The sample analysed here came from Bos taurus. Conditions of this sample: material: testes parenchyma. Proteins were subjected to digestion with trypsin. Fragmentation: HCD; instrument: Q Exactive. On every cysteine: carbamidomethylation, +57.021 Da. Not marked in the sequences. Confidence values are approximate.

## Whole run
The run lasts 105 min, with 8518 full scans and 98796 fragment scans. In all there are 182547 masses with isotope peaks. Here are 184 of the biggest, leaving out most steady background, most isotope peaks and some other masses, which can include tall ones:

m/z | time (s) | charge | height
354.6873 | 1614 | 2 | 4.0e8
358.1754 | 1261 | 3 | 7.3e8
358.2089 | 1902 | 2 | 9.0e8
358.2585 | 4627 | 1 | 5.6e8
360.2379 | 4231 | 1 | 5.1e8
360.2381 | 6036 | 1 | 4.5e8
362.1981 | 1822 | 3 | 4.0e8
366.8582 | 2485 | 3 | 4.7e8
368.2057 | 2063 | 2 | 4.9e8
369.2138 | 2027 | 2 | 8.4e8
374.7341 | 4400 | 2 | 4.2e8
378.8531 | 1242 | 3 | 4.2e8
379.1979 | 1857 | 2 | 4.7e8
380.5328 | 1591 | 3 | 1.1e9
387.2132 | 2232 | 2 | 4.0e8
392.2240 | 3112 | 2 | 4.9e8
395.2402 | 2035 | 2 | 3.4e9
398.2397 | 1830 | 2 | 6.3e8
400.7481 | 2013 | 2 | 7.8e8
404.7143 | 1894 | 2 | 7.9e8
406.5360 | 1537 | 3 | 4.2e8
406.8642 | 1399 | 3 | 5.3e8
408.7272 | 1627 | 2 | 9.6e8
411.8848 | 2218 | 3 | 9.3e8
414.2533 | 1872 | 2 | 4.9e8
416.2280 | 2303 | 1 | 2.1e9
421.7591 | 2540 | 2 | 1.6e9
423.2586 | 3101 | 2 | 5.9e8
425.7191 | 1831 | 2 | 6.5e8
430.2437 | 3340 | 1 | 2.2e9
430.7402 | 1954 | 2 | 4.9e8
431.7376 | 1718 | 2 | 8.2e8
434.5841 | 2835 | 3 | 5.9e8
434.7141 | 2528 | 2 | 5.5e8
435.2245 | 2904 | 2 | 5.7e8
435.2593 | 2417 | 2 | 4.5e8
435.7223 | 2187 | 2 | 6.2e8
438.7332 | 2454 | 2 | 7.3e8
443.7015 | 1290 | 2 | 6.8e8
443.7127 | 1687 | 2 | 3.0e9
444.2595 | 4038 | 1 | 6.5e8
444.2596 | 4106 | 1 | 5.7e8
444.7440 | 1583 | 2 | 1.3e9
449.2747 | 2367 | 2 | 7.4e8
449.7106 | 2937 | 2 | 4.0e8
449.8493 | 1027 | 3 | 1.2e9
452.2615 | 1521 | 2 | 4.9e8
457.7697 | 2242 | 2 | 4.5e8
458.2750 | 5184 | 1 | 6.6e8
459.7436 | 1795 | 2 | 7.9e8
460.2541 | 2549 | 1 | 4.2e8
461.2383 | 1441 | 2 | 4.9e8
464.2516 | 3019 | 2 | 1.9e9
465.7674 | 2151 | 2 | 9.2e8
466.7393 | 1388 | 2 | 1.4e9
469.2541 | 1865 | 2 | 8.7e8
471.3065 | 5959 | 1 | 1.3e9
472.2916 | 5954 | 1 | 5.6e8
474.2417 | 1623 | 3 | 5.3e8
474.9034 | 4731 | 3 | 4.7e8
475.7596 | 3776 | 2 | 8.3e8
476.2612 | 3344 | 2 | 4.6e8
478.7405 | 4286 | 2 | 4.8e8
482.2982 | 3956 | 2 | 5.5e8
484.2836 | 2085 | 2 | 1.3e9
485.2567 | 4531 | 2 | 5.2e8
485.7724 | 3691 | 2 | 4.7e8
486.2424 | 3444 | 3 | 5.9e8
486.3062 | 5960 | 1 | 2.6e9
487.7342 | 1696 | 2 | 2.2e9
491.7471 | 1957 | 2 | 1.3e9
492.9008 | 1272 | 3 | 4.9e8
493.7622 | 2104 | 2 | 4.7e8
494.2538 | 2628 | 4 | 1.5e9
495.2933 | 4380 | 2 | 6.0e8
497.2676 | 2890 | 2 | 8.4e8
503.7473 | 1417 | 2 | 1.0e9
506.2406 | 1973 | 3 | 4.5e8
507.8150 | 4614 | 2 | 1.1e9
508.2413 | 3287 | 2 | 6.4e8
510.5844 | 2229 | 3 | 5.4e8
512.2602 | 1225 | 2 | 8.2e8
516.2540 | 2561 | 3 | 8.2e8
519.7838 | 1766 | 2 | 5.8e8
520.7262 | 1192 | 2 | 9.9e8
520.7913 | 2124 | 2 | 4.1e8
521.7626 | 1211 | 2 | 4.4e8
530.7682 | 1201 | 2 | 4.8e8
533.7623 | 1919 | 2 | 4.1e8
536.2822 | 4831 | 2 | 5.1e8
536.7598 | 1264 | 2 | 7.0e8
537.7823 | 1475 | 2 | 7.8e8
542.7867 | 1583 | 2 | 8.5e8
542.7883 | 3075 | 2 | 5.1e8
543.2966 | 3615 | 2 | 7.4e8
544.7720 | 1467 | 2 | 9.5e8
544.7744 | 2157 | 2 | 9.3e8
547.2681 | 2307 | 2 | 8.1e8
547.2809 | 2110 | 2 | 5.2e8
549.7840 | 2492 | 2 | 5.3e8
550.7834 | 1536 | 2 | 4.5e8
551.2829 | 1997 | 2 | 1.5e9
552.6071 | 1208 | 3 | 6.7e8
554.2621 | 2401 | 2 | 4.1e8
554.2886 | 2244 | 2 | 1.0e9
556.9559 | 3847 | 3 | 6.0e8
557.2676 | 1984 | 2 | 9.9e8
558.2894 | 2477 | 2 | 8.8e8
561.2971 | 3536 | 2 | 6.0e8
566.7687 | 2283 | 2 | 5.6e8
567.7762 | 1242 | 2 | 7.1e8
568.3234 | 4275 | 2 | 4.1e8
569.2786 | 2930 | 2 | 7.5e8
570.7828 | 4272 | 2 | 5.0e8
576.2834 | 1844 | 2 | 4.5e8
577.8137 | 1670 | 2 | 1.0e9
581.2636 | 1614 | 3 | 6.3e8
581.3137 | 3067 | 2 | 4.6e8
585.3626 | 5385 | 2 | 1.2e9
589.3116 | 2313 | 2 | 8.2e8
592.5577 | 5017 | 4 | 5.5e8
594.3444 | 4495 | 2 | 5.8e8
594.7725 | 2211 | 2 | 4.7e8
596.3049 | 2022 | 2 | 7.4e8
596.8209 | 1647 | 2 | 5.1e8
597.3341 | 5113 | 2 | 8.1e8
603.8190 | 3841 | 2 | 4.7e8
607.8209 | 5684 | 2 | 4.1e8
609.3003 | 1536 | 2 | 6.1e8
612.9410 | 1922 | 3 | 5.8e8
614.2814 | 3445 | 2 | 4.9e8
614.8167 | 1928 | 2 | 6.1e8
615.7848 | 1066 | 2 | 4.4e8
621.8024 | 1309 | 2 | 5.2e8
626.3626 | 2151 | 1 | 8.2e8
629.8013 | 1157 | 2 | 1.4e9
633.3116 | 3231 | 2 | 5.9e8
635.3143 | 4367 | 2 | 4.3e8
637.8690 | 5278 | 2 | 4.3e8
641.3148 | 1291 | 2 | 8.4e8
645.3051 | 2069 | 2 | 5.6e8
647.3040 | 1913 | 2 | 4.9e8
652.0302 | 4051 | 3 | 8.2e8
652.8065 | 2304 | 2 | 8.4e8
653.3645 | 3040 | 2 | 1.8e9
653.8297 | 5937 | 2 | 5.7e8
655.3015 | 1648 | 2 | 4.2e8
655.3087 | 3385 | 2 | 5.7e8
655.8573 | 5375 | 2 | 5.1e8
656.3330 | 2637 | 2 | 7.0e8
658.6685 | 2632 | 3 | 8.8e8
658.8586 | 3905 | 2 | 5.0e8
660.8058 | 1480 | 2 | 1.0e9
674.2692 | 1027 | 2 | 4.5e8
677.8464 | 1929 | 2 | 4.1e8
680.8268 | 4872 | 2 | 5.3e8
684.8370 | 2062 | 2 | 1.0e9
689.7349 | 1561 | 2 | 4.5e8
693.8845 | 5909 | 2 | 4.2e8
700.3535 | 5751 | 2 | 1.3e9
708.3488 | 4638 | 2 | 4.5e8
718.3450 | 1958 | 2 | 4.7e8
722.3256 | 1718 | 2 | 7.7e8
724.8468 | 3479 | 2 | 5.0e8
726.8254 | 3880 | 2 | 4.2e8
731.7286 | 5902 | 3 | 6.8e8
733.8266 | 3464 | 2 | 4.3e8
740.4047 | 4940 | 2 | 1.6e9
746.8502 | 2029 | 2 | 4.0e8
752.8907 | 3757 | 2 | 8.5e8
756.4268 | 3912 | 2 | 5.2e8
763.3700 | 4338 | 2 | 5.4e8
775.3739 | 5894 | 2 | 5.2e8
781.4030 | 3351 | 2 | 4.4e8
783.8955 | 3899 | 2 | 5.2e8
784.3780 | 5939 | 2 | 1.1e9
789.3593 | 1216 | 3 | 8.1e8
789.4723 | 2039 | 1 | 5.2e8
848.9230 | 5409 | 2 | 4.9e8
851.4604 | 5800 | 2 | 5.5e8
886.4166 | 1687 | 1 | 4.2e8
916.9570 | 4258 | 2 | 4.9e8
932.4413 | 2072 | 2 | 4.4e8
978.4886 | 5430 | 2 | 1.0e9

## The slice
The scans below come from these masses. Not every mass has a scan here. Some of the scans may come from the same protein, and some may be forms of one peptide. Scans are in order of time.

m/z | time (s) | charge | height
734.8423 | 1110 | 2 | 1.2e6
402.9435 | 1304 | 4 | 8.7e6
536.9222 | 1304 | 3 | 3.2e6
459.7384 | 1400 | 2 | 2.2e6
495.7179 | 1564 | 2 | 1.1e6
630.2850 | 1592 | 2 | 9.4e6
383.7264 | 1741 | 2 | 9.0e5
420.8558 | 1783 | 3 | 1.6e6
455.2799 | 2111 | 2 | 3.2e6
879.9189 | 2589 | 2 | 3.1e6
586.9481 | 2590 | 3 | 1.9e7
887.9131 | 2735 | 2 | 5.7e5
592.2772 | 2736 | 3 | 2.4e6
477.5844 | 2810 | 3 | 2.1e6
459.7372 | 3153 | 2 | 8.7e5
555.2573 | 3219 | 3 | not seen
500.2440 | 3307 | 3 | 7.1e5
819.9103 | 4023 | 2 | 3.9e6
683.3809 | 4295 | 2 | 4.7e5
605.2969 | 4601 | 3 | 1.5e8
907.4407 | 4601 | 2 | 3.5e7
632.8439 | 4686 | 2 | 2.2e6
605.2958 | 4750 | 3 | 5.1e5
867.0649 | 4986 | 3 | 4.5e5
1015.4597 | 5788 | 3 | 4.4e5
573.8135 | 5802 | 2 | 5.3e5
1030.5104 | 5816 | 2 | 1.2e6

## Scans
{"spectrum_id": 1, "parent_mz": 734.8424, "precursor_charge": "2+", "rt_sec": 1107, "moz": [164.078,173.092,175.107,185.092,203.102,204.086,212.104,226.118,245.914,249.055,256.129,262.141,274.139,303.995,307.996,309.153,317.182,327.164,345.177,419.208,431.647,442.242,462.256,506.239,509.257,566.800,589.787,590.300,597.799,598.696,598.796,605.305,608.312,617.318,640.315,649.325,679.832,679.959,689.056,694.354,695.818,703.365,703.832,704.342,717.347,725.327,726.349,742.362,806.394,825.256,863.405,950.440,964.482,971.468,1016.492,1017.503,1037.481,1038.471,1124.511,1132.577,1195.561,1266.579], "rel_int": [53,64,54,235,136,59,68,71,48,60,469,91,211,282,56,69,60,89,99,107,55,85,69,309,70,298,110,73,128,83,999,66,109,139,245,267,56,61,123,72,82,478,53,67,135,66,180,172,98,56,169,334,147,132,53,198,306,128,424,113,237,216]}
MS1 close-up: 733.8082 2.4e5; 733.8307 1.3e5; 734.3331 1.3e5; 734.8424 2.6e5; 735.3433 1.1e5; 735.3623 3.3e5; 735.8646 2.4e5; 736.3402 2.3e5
Matches:
- TTAASSSGSEQSLDK (0.99)
From: Interferon-stimulated 20 kDa exonuclease-like 2 (ISG20L2, Q2YDK1)
Identified fragments: {"y2 +DK": 262.141, "y4 +SL": 462.256, "y7 +SEQ": 806.394, "y8 +G": 863.405, "y9 +S": 950.440, "y10 +S": 1037.481, "y11 +S": 1124.511, "y12 +A": 1195.561, "y13 +A": 1266.579, "b2 +TT": 203.102, "b3 +A": 274.139, "b4 +A": 345.177, "b2-H2O": 185.092, "b3-H2O": 256.129, "b4-H2O": 327.164, "a2": 175.107, "a4": 317.182}
Probable second peptide in the scan: ATTPQTQHVSPM[+15.9949]R (2+, m/z 735.36): b2 173.092, y3 419.208, y4 506.239, y5 605.305, y6 742.362, b9 964.482, y8 971.468

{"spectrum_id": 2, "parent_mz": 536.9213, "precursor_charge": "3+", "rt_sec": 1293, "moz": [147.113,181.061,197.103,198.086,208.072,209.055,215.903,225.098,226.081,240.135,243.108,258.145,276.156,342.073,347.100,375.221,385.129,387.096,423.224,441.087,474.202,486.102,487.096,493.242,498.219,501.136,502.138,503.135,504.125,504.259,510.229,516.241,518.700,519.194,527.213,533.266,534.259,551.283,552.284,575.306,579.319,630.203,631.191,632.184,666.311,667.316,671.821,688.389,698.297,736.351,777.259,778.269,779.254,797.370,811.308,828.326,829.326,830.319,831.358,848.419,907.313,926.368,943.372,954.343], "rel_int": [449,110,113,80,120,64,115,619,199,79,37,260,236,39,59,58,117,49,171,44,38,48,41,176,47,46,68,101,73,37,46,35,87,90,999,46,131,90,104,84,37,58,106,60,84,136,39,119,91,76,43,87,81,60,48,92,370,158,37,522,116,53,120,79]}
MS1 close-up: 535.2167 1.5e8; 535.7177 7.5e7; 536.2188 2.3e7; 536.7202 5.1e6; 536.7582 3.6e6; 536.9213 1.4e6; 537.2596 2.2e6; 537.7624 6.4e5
Matches:
- HEERPDEHGYIAR (0.90)
From: Heat shock protein beta-6 (HSPB6, Q148F8)
Identified fragments: {"y5": 579.319, "y7^2 +EH": 423.224, "y11^2": 671.821, "y12^2 +E": 736.351}
Probable second peptide in the scan: SHCIAEVEK (2+, m/z 536.76): y1 147.113, b2 225.098, y2 276.156, y3 375.221, b3 385.129, y5 575.306, y6 688.389, b6 698.297, y7 848.419

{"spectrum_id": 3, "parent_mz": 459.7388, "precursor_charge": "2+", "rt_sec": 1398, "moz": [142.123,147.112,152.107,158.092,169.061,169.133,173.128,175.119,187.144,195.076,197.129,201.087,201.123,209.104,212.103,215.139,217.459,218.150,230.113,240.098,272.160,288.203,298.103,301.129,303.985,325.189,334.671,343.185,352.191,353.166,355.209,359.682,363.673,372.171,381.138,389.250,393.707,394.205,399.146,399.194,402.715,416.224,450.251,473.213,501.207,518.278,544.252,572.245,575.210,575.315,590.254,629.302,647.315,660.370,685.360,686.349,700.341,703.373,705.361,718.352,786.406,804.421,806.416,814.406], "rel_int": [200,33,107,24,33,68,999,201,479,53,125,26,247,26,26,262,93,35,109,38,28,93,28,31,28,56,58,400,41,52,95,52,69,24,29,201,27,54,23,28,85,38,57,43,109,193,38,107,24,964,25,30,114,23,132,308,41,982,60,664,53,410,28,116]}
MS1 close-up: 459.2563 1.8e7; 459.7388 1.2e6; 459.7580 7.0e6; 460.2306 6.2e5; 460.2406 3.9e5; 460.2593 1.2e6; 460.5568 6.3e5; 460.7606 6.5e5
Matches:
- SLAEYHAK (0.99)
From: Apolipoprotein A-I (APOA1, P15497)
Identified fragments: {"y1 +K": 147.112, "y2 +A": 218.150, "y3 +H": 355.209, "y4 +Y": 518.278, "y5 +E": 647.315, "y6 +A": 718.352, "y6^2": 359.682, "y7^2 +L": 416.224, "b2 +SL": 201.123, "b3 +A": 272.160, "y5-H2O": 629.302, "y6-H2O": 700.341, "y7-NH3": 814.406, "a2": 173.128, "int(AEYH)": 501.207}

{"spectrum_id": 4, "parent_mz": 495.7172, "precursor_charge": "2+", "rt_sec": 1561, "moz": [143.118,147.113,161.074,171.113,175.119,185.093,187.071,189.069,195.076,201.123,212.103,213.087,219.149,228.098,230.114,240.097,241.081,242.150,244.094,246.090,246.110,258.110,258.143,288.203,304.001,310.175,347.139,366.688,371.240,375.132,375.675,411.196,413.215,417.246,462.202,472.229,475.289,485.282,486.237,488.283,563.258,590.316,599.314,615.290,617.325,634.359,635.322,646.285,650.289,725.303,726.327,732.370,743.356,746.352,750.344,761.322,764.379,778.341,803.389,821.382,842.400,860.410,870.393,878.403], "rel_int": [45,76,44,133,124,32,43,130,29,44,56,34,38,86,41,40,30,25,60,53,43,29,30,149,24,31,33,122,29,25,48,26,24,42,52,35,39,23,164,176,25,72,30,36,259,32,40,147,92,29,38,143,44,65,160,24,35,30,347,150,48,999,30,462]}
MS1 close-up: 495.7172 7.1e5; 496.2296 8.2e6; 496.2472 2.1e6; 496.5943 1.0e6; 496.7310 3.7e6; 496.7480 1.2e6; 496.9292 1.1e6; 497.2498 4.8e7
Matches:
- DPQSSWDR (0.70)
From: Apolipoprotein A-I (APOA1, P15497), if the peptide is right
Identified fragments: {"y1 +R": 175.119, "y4 +SWD": 563.258, "y5 +S": 650.289, "y6 +Q": 778.341, "b2 +DP": 213.087, "y6-NH3": 761.322, "b2-H2O": 195.076, "a2": 185.093}

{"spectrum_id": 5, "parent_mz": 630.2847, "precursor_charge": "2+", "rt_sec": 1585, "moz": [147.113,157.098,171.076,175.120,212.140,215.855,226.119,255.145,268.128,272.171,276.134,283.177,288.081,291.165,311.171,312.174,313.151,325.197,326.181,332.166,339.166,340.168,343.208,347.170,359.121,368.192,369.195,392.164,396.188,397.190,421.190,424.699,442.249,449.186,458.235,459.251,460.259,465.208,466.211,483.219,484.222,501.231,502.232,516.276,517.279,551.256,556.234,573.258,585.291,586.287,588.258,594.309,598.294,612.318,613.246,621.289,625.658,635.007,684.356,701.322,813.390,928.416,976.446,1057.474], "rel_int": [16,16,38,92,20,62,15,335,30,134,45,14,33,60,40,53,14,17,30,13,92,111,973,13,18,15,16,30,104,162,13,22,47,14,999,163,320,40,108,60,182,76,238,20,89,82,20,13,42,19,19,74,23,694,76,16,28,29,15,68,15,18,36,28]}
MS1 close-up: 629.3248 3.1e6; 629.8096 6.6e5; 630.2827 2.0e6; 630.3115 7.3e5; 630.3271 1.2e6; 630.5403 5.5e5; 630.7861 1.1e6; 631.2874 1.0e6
Matches:
- TTEDEVHICR (0.90)
From: Low-density lipoprotein receptor (LDLR, P01131)
Identified fragments: {"y1 +R": 175.120, "y4 +HIC": 585.291, "y5 +V": 684.356, "y6 +E": 813.390, "y7 +D": 928.416, "y8 +E": 1057.474, "p-H2O^2": 621.289}

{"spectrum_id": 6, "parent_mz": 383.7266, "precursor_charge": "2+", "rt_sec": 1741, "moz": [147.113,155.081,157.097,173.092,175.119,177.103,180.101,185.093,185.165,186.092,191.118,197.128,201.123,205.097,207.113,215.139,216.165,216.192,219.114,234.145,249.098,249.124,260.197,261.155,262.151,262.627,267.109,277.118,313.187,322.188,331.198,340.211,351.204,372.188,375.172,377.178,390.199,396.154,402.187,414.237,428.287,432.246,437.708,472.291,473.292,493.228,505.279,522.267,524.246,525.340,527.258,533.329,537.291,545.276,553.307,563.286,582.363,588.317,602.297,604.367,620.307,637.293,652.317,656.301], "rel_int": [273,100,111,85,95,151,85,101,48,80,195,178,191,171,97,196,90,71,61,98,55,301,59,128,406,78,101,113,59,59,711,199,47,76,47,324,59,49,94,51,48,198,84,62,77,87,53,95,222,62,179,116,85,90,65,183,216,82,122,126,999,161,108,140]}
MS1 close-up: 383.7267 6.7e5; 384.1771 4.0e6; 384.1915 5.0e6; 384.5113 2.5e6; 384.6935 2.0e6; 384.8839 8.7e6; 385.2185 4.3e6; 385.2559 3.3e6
Matches:
- SPGPPALK (0.90)
From: Interferon regulatory factor 2 binding protein 1 (IRF2BP1, A0AAA9SD49)
Identified fragments: {"y1 +K": 147.113, "y2 +L": 260.197, "y4 +PA": 428.287, "y5 +P": 525.340, "y6 +G": 582.363, "y7^2 +P": 340.211, "b2 +SP": 185.093, "a2": 157.097}
Probable second peptide in the scan: FGMTPSK (2+, m/z 384.19): b2 205.097, y2 234.145, y3 331.198, y4 432.246, y5 563.286, y6 620.307

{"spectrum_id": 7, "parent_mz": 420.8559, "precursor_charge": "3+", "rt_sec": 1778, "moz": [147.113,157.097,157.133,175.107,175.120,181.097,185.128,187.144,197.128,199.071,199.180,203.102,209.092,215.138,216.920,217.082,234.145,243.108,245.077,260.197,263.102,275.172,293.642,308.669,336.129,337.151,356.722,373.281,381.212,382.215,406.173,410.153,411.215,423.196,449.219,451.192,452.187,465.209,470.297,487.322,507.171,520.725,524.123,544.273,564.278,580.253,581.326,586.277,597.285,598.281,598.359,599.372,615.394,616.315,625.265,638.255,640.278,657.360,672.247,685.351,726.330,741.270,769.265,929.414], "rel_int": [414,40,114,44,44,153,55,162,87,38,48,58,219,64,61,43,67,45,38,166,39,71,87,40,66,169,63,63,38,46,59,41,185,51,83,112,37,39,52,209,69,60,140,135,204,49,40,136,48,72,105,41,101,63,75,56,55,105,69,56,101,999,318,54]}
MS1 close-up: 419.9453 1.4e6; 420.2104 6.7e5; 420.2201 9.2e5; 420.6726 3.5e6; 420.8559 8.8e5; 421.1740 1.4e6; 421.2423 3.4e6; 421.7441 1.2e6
Matches: unknown

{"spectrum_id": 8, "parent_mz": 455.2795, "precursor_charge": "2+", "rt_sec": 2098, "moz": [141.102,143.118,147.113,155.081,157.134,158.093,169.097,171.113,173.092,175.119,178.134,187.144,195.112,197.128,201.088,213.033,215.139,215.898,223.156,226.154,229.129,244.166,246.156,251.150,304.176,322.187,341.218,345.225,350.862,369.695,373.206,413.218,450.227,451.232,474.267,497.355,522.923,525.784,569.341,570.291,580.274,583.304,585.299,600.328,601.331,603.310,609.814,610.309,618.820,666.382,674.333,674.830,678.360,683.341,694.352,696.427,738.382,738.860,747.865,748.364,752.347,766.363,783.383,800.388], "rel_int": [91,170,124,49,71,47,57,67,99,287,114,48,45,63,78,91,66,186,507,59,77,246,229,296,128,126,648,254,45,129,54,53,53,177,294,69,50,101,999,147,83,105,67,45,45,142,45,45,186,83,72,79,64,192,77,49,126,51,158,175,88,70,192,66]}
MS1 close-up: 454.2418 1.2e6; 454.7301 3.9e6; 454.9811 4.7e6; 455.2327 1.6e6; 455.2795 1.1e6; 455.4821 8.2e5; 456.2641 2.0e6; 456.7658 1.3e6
Matches:
- ERLGLPPK (0.80)
From: Eukaryotic translation initiation factor 4E (EIF4E, Q9N0T5), if the peptide is right
Identified fragments: {"y1 +K": 147.113, "y2 +P": 244.166, "y3 +P": 341.218, "b5": 569.341, "y2-H2O": 226.154}
Probable second peptide in the scan: HIAEEADRKYEEVAR (4+, m/z 454.73): y1 175.119, y2 246.156, b2 251.150, b3 322.187, y3 345.225, b4 451.232, y4 474.267, b5 580.274, y5 603.310

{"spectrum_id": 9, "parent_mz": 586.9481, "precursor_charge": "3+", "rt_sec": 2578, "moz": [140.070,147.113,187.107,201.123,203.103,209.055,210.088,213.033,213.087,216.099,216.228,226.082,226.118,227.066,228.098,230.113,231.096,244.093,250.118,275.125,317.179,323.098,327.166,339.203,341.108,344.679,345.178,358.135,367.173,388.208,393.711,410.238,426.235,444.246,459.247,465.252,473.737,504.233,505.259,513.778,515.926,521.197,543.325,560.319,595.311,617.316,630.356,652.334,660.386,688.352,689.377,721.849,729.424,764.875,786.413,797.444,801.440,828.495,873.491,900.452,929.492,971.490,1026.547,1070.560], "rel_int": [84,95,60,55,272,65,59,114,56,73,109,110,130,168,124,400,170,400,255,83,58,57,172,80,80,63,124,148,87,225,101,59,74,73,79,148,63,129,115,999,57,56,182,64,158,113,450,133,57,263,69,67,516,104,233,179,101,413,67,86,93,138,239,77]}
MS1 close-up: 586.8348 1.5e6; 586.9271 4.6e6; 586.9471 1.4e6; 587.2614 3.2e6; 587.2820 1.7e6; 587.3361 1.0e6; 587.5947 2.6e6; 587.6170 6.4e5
Matches:
- TESNQEVANPEHYIK (0.90)
From: Eukaryotic translation initiation factor 4E (EIF4E, Q9N0T5)
Identified fragments: {"y1 +K": 147.113, "y4 +HYI": 560.319, "y6 +PE": 786.413, "y6^2": 393.711, "y7 +N": 900.452, "y8 +A": 971.490, "y9 +V": 1070.560, "y13^2": 764.875, "b2 +TE": 231.096, "b2-H2O": 213.087, "a2": 203.103}
Probable second peptide in the scan: ASSVVVSGTPIR (2+, m/z 586.83): b4 345.178, b5 444.246, y5 543.325, y6 630.356, y7 729.424, y8 828.495

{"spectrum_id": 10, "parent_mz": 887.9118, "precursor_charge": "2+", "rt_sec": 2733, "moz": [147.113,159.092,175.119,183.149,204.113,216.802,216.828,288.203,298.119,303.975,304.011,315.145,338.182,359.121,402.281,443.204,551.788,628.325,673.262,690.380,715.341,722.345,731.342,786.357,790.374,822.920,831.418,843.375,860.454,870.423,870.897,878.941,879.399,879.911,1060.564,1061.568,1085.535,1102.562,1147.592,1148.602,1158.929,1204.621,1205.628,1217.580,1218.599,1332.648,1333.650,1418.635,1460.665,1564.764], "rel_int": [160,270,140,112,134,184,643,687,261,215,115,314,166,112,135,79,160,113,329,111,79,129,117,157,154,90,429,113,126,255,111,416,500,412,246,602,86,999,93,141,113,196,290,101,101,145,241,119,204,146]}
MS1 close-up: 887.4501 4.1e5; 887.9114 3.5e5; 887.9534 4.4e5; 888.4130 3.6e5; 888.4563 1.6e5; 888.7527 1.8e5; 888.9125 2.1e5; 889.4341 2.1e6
Matches:
- WQQDDPQSSWDRVK (0.90)
From: Apolipoprotein A-I (APOA1, P15497)
Identified fragments: {"y1 +K": 147.113, "y3 +RV": 402.281, "y9": 1102.562, "y9^2": 551.788, "y10 +D": 1217.580, "y12 +QD": 1460.665, "b2 +WQ": 315.145, "b3 +Q": 443.204, "b5 +DD": 673.262, "y9-NH3": 1085.535, "y13-NH3^2": 786.357, "b2-NH3": 298.119, "p-NH3^2": 879.399, "int(QDD)": 359.121, "imm W": 159.092}

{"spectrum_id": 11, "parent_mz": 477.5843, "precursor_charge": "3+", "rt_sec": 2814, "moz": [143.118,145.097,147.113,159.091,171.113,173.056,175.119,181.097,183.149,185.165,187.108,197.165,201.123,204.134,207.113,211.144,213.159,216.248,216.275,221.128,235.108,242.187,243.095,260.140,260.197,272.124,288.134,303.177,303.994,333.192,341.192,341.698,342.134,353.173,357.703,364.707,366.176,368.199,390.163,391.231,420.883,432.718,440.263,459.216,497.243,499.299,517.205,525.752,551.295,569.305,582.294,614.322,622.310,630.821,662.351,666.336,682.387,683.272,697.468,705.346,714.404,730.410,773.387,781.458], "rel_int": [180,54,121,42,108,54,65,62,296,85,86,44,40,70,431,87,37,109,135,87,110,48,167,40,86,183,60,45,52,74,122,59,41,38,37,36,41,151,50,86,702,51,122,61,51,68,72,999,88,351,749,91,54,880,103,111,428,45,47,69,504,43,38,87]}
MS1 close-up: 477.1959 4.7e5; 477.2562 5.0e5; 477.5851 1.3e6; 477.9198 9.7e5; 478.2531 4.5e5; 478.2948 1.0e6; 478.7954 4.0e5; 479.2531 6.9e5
Matches:
- VAPLGEEFREGAR (0.99)
From: Apolipoprotein A-I (APOA1, P15497)
Identified fragments: {"y1 +R": 175.119, "y3 +GA": 303.177, "y6^2 +FRE": 368.199, "y7^2 +E": 432.718, "y8^2 +E": 497.243, "y9^2 +G": 525.752, "y10^2 +L": 582.294, "y11^2 +P": 630.821, "y11^3": 420.883, "y12^2 +A": 666.336, "b2 +VA": 171.113, "y11-NH3^2": 622.310, "a2": 143.118}

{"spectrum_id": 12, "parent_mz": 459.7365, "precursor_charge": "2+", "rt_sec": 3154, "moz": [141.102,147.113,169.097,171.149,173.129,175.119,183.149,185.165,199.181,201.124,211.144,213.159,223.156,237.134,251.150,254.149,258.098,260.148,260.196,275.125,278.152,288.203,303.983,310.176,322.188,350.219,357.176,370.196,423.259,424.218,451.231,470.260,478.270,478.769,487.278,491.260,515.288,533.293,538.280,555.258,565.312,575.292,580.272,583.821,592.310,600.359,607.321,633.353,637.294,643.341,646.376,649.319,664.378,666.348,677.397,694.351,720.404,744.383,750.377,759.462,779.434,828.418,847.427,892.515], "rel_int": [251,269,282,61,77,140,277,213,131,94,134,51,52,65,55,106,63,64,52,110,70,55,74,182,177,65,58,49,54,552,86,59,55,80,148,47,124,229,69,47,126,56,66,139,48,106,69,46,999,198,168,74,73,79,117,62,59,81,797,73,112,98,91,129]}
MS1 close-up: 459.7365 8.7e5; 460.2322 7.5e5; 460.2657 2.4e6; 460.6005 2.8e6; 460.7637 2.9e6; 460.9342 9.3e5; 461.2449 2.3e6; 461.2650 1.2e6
Matches:
- APLGEEFR (0.99)
From: Apolipoprotein A-I (APOA1, P15497)
Identified fragments: {"y1 +R": 175.119, "y2 +F": 322.188, "y3 +E": 451.231, "y4 +E": 580.272, "y5 +G": 637.294, "y6 +L": 750.377, "y7 +P": 847.427, "y7^2": 424.218, "b2 +AP": 169.097, "a2": 141.102}

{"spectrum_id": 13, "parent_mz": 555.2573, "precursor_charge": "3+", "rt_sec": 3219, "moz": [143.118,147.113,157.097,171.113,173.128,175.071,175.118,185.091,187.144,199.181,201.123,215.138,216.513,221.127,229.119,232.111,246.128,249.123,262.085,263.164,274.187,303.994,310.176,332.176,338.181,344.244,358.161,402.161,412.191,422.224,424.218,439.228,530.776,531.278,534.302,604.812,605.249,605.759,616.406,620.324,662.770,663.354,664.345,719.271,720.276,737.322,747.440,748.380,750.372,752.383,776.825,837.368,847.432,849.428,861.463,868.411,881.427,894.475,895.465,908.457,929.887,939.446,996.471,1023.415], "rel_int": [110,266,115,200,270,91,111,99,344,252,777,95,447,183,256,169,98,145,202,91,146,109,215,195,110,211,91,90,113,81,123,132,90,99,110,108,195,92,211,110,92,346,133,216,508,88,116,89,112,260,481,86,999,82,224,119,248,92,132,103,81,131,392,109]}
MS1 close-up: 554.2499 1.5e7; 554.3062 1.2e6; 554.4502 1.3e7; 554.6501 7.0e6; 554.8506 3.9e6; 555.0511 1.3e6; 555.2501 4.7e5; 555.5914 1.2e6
Matches: no confident match

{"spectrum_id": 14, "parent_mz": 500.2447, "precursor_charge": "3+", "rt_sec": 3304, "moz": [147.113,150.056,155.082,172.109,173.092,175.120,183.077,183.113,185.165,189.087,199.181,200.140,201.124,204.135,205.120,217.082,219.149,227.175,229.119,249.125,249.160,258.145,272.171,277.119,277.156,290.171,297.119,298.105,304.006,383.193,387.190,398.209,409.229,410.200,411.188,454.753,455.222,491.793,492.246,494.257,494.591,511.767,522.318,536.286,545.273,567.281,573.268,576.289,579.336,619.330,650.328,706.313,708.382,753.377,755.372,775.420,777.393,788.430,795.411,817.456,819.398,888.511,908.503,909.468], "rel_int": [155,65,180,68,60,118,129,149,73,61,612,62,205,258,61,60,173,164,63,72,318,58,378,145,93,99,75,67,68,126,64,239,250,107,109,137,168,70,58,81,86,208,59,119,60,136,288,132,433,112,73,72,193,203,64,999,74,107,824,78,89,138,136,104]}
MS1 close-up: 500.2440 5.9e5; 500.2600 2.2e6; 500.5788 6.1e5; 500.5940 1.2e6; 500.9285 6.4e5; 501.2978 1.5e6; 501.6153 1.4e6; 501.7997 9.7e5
Matches:
- EAFELYDRVGDGK (0.90)
From: Myosin light chain 6B (MYL6B, Q148H2)
Identified fragments: {"y1 +K": 147.113, "y2 +G": 204.135, "y8^2": 455.222, "y9^2 +L": 511.767, "y10^2 +E": 576.289, "y10-H2O^2": 567.281, "b2-H2O": 183.077, "a2": 173.092}
Probable second peptide in the scan: QADLYISEGLHPR (3+, m/z 500.26): y1 175.120, y2 272.171, y3 409.229, y4 522.318, y5 579.336, y6 708.382, y7 795.411

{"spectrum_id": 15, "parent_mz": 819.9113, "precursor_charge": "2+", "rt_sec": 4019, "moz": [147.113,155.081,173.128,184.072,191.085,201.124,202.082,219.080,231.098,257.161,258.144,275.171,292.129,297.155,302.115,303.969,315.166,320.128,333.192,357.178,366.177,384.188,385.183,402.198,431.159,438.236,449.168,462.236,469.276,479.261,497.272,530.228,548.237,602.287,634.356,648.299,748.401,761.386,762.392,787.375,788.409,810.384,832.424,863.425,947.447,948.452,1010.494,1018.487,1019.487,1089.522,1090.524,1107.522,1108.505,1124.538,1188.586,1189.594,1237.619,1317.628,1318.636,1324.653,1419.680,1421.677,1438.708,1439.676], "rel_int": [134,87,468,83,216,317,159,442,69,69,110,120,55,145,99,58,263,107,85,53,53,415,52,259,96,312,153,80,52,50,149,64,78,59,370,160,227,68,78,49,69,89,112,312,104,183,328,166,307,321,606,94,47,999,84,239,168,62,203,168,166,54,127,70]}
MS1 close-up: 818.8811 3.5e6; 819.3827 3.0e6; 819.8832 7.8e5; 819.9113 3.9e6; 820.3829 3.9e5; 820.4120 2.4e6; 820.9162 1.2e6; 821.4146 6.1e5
Matches:
- SINSINFDNPVYQK (0.99)
From: Low-density lipoprotein receptor (LDLR, P01131)
Identified fragments: {"y1 +K": 147.113, "y2 +Q": 275.171, "y3 +Y": 438.236, "y5 +PV": 634.356, "y6 +N": 748.401, "y7 +D": 863.425, "y8 +F": 1010.494, "y9 +N": 1124.538, "y10 +I": 1237.619, "y11 +S": 1324.653, "y12 +N": 1438.708, "b2 +SI": 201.124, "b3 +N": 315.166, "b4 +S": 402.198, "y2-H2O": 257.161, "y2-NH3": 258.144, "y12-NH3": 1421.677, "b3-H2O": 297.155, "b4-H2O": 384.188, "b5-H2O": 497.272, "a2": 173.128, "int(NS-H2O)": 184.072, "int(NS)": 202.082, "int(YQ)": 292.129}
Probable second peptide in the scan: M[+15.9949]ATEVAADALGEEWK (2+, m/z 818.88): b2 219.080, b3 320.128, y2 333.192, b4 449.168, y3 462.236, b5 548.237, y5 648.299, y6 761.386, y7 832.424, y8 947.447, y9 1018.487, y10 1089.522, y11 1188.586, y12 1317.628

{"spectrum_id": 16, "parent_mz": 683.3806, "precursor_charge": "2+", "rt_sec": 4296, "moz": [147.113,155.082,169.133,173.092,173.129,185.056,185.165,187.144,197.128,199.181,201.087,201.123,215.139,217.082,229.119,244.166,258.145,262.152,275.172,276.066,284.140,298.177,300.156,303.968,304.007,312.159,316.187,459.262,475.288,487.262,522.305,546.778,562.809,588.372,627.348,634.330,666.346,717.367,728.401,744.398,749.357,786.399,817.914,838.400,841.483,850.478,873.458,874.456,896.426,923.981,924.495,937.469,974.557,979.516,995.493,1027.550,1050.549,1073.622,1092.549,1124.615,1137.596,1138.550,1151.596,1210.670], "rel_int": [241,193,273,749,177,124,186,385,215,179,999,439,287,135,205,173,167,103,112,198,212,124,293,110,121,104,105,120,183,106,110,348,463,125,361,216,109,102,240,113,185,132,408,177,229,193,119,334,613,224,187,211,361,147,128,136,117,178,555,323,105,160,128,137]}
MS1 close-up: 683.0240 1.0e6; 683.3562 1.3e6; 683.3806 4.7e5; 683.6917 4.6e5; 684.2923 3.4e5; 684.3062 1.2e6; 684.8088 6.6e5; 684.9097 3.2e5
Matches:
- AAVPWLTPAPSQK (0.99)
From: Interferon-stimulated 20 kDa exonuclease-like 2 (ISG20L2, Q2YDK1)
Identified fragments: {"y1 +K": 147.113, "y2 +Q": 275.172, "y4 +PS": 459.262, "y6 +PA": 627.348, "y7 +T": 728.401, "y8 +L": 841.483, "y9 +W": 1027.550, "y10 +P": 1124.615, "y10^2": 562.809, "y2-NH3": 258.145}
Probable second peptide in the scan: CDPVFDFGTGPR (2+, m/z 684.31): b2 276.066, y5 487.262, y6 634.330, y7 749.357, y8 896.426, y9 995.493, y10 1092.549

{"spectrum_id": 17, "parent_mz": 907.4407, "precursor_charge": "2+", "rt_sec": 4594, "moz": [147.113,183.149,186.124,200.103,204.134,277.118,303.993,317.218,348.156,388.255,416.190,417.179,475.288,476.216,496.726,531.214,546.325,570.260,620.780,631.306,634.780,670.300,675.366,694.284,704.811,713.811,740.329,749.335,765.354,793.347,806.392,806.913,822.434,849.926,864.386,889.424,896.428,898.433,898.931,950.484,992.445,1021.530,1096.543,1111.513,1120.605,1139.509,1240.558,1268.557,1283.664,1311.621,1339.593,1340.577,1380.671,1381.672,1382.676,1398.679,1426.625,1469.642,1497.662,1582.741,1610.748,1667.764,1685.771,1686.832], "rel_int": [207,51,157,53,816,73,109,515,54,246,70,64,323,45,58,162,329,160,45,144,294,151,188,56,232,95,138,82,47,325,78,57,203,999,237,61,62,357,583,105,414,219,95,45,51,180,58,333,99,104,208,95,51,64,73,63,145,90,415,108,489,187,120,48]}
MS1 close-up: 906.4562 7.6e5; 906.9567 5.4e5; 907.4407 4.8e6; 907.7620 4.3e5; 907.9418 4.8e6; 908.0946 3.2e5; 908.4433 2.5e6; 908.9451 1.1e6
Matches:
- DSGRDYVAQFEASALGK (0.99)
From: Apolipoprotein A-I (APOA1, P15497)
Identified fragments: {"y1 +K": 147.113, "y2 +G": 204.134, "y3 +L": 317.218, "y4 +A": 388.255, "y5 +S": 475.288, "y6 +A": 546.325, "y7 +E": 675.366, "y8 +F": 822.434, "y10 +AQ": 1021.530, "y11 +V": 1120.605, "y12 +Y": 1283.664, "y13 +D": 1398.679, "y16^2 +SGR": 849.926, "b4": 416.190, "b5 +D": 531.214, "b6 +Y": 694.284, "b7 +V": 793.347, "b8 +A": 864.386, "b9 +Q": 992.445, "b9^2": 496.726, "b10 +F": 1139.509, "b10^2": 570.260, "b11 +E": 1268.557, "b11^2": 634.780, "b12 +A": 1339.593, "b12^2": 670.300, "b13 +S": 1426.625, "b13^2": 713.811, "b14 +A": 1497.662, "b14^2": 749.335, "b15 +L": 1610.748, "b16 +G": 1667.764, "y2-H2O": 186.124, "y13-H2O": 1380.671, "y13-NH3": 1381.672, "b13-H2O^2": 704.811, "b14-H2O^2": 740.329, "a7": 765.354, "a10": 1111.513, "a11": 1240.558, "a15": 1582.741, "p-H2O^2": 898.433, "p-NH3^2": 898.931, "int(AQ)": 200.103, "int(FE)": 277.118, "int(FEA)": 348.156, "int(AQFE)": 476.216, "y13-NH3 isotope": 1382.676}

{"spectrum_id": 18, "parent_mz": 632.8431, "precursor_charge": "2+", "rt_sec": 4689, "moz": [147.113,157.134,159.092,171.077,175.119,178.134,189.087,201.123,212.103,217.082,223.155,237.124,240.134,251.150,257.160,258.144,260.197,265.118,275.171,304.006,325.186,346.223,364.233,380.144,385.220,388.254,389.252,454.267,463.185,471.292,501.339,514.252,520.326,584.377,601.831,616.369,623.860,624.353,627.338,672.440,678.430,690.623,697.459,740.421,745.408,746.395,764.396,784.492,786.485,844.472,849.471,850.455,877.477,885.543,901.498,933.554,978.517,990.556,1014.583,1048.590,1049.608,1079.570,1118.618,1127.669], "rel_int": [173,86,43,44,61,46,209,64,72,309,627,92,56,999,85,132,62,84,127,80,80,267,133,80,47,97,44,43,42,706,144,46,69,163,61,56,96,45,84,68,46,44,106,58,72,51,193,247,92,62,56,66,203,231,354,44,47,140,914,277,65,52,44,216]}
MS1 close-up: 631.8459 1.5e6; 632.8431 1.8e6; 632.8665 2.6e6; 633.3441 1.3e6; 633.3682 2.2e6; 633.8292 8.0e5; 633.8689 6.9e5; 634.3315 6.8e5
Matches:
- SEYTSLIPNLK (0.99)
From: Low-density lipoprotein receptor (LDLR, P01131)
Identified fragments: {"y1 +K": 147.113, "y2 +L": 260.197, "y4 +PN": 471.292, "y5 +I": 584.377, "y6 +L": 697.459, "y7 +S": 784.492, "y8 +T": 885.543, "b2 +SE": 217.082, "b3 +Y": 380.144, "y4-NH3": 454.267, "b4-H2O": 463.185, "a2": 189.087, "int(IPN)": 325.186}
Probable second peptide in the scan: HLLGVEDLLQK (2+, m/z 632.87): b2 251.150, y2 275.171, b3 364.233, y3 388.254, y4 501.339, b5 520.326, y5 616.369, y6 745.408, b7 764.396, y7 844.472, b8 877.477, y8 901.498, b9 990.556, y9 1014.583, b10 1118.618, y10 1127.669

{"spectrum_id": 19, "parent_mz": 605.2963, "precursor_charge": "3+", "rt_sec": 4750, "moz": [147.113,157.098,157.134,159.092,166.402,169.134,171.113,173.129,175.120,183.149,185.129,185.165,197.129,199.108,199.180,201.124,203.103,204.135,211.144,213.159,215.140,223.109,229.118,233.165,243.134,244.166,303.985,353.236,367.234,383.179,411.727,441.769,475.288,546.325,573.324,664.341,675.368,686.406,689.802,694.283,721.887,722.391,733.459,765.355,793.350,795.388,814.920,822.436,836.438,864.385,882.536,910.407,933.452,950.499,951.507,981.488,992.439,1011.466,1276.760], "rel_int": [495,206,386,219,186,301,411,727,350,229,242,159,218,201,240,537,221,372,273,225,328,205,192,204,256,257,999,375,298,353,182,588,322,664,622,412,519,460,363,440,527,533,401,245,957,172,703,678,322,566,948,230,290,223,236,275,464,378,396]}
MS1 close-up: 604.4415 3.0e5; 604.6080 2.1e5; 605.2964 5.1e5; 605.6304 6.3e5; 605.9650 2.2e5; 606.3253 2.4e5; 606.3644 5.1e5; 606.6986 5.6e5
The same neutral mass as scan 17, in a different charge state, but 3 min later. The peaks in common include scan 17's b8, b9, y1, y2, y5, y6, y7 and y8.
Matches:
- DSGRDYVAQFEASALGK (0.99)
From: Apolipoprotein A-I (APOA1, P15497)
Identified fragments: {"y1 +K": 147.113, "y2 +G": 204.135, "y5 +SAL": 475.288, "y6 +A": 546.325, "y7 +E": 675.368, "y8 +F": 822.436, "y9 +Q": 950.499, "b6": 694.283, "b7 +V": 793.350, "b8 +A": 864.385, "b9 +Q": 992.439, "a7": 765.355, "y9 isotope": 951.507}

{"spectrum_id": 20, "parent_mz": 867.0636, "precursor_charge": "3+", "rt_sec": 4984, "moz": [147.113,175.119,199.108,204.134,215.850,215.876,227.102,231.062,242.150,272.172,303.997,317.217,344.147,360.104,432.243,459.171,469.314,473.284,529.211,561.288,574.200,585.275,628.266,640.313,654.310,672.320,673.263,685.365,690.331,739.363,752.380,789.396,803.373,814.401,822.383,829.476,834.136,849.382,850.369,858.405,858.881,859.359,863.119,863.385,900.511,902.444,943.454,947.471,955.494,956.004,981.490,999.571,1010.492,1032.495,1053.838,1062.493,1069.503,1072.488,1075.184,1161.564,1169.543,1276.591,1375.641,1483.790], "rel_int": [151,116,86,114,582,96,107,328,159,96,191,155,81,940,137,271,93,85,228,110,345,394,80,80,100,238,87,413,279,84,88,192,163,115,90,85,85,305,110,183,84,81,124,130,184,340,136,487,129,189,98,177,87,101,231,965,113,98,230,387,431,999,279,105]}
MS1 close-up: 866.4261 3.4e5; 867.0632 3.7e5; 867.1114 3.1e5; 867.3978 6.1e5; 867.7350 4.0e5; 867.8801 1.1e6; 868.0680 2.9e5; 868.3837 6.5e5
Matches:
- YPDQWIVPGGGMEPEEEPDGAAVR (0.90)
From: diphosphoinositol-polyphosphate diphosphatase (NUDT4, A2VDV0)
Identified fragments: {"y1 +R": 175.119, "y5": 473.284, "y7 +PD": 685.365, "y8 +E": 814.401, "y9 +E": 943.454, "y10 +E": 1072.488, "y11 +P": 1169.543, "y11^2": 585.275, "y17^2": 849.382, "b6": 803.373, "b7 +V": 902.444, "b5-NH3": 673.263, "b8-H2O": 981.490, "int(AAV)": 242.150, "int(PGGGME)": 529.211, "int(PDQWI)": 640.313}

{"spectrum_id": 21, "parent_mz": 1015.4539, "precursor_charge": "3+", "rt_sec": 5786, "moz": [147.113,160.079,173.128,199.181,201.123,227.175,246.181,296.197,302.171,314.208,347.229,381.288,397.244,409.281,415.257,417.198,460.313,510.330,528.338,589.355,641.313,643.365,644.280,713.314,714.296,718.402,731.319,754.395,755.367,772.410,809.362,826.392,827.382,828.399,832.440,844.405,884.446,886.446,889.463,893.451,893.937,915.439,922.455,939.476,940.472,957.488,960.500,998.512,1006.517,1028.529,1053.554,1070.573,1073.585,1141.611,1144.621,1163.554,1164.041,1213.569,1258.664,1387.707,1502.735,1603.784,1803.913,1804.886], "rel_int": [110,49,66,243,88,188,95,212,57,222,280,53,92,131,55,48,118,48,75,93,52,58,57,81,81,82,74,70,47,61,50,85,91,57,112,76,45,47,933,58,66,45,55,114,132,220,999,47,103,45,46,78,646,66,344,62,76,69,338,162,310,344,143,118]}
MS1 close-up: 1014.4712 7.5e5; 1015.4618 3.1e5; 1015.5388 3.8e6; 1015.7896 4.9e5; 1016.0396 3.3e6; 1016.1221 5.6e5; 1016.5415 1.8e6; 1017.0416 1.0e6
Matches:
- MTEEEVESVLAGHEDSSGCINYEAFLK (0.60)
From: Myosin light chain 6B (MYL6B, Q148H2), if the peptide is right
Identified fragments: {"y1 +K": 147.113, "y7": 884.446, "y21^2": 1163.554}
Probable second peptide in the scan: LISLTDENALAGNEELTVK (2+, m/z 1015.54): b2 227.175, y2 246.181, b3 314.208, y3 347.229, y4 460.313, b5 528.338, y5 589.355, b6 643.365, y6 718.402, b7 772.410, y7 832.440, b8 886.446, y8 889.463, b9 957.488, y9 960.500, b10 1070.573, y10 1073.585, b11 1141.611, y11 1144.621, y12 1258.664, y13 1387.707, y14 1502.735, y15 1603.784

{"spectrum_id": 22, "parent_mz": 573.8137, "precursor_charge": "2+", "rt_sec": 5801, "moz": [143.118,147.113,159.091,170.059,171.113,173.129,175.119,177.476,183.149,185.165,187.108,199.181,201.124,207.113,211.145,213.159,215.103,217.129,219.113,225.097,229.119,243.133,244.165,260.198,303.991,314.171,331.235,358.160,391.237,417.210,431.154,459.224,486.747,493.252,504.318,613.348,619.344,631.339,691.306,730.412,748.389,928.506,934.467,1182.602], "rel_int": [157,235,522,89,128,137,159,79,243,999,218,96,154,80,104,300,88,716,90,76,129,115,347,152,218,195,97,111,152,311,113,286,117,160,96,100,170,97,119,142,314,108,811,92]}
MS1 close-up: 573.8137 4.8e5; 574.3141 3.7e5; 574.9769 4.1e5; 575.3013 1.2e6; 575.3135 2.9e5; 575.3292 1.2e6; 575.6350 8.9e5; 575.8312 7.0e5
Matches:
- VIWEDIFPK (0.99)
From: Glycogen debranching enzyme (AGL, A0AAA9SJD1)
Identified fragments: {"y1 +K": 147.113, "y2 +P": 244.165, "y3 +F": 391.237, "y4 +I": 504.318, "y5 +D": 619.344, "y6 +E": 748.389, "y7 +W": 934.467, "b2 +VI": 213.159, "y7-NH3^2": 459.224, "a2": 185.165, "int(DI-CO)": 201.124, "int(DI)": 229.119, "int(EDI)": 358.160, "int(WED)": 431.154, "imm W": 159.091}

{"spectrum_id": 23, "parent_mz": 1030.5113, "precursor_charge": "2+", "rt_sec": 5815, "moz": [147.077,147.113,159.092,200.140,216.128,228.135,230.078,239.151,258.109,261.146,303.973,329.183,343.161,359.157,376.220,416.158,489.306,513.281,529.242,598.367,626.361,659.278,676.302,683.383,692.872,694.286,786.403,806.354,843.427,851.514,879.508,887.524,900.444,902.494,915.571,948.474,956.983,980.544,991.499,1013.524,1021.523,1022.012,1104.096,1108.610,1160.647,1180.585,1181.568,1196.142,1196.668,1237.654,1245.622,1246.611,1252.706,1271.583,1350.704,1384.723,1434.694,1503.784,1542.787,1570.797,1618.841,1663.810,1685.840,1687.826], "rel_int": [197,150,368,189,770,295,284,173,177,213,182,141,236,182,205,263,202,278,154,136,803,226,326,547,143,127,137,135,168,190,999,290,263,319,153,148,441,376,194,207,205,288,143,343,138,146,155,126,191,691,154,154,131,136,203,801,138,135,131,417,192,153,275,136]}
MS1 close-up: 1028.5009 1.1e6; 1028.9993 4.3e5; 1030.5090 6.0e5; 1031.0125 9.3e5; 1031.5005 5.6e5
Matches:
- VREQLGPVTQEFWDNLE (0.99)
From: Apolipoprotein A-I (APOA1, P15497)
Identified fragments: {"y2 +LE": 261.146, "y5 +WDN": 676.302, "b4": 513.281, "b5 +L": 626.361, "b6 +G": 683.383, "b8 +PV": 879.508, "b9 +T": 980.544, "b10 +Q": 1108.610, "b11 +E": 1237.654, "b12 +F": 1384.723, "b12^2": 692.872, "b13 +W": 1570.797, "b14 +D": 1685.840, "b14^2": 843.427, "b15^2 +N": 900.444, "b16^2 +L": 956.983, "y5-NH3": 659.278, "b2-NH3": 239.151, "b16-NH3^2": 948.474, "a5": 598.367, "a8": 851.514, "p-H2O^2": 1021.523, "p-NH3^2": 1022.012, "int(NL-CO)": 200.140, "int(NL)": 228.135, "int(DN)": 230.078, "int(EQ)": 258.109, "int(VTQ)": 329.183, "int(DNL)": 343.161, "int(TQE)": 359.157, "int(WDN)": 416.158, "int(WDNL)": 529.242, "imm W": 159.092}

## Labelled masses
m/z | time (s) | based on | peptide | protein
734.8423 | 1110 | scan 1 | TTAASSSGSEQSLDK | ISG20L2
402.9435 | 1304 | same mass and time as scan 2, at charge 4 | HEERPDEHGYIAR | HSPB6
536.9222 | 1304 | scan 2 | HEERPDEHGYIAR | HSPB6
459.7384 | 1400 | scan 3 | SLAEYHAK | APOA1
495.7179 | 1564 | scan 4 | DPQSSWDR (uncertain) | APOA1, if the peptide is right
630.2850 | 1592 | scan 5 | TTEDEVHICR | LDLR
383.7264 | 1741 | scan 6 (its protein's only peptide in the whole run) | SPGPPALK | IRF2BP1 (rests on one peptide)
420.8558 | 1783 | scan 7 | unassigned | -
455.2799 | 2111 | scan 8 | ERLGLPPK (uncertain) | EIF4E, if the peptide is right
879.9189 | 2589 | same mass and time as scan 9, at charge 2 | TESNQEVANPEHYIK | EIF4E
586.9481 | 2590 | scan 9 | TESNQEVANPEHYIK | EIF4E
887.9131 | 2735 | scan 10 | WQQDDPQSSWDRVK | APOA1
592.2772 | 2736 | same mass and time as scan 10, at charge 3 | WQQDDPQSSWDRVK | APOA1
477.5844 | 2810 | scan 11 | VAPLGEEFREGAR | APOA1
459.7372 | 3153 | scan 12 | APLGEEFR | APOA1
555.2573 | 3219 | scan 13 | unassigned | -
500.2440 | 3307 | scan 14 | EAFELYDRVGDGK | MYL6B
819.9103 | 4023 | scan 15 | SINSINFDNPVYQK | LDLR
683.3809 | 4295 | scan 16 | AAVPWLTPAPSQK | ISG20L2
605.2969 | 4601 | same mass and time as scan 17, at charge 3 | DSGRDYVAQFEASALGK | APOA1
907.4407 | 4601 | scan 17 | DSGRDYVAQFEASALGK | APOA1
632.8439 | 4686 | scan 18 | SEYTSLIPNLK | LDLR
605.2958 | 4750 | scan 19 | DSGRDYVAQFEASALGK | APOA1
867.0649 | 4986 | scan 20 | YPDQWIVPGGGMEPEEEPDGAAVR | NUDT4
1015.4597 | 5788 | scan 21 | MTEEEVESVLAGHEDSSGCINYEAFLK (uncertain) | MYL6B, if the peptide is right
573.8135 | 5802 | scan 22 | VIWEDIFPK | AGL
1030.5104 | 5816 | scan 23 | VREQLGPVTQEFWDNLE | APOA1

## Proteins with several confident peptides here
- Scans 1 and 16: 2 peptides of Interferon-stimulated 20 kDa exonuclease-like 2 (ISG20L2, Q2YDK1). These scans cover residues 81-95 and 97-109 of its 349 residues.
- Scans 3, 10, 11, 12, 17, 19 and 23: 6 peptides of Apolipoprotein A-I (APOA1, P15497). These scans cover residues 22-35, 47-63, 83-99, 142-154 and 210-217 of its 265 residues. Scan 4 may belong here too.
- Scans 5, 15 and 18: 3 peptides of Low-density lipoprotein receptor (LDLR, P01131). These scans cover residues 419-429 and 802-825 of its 845 residues.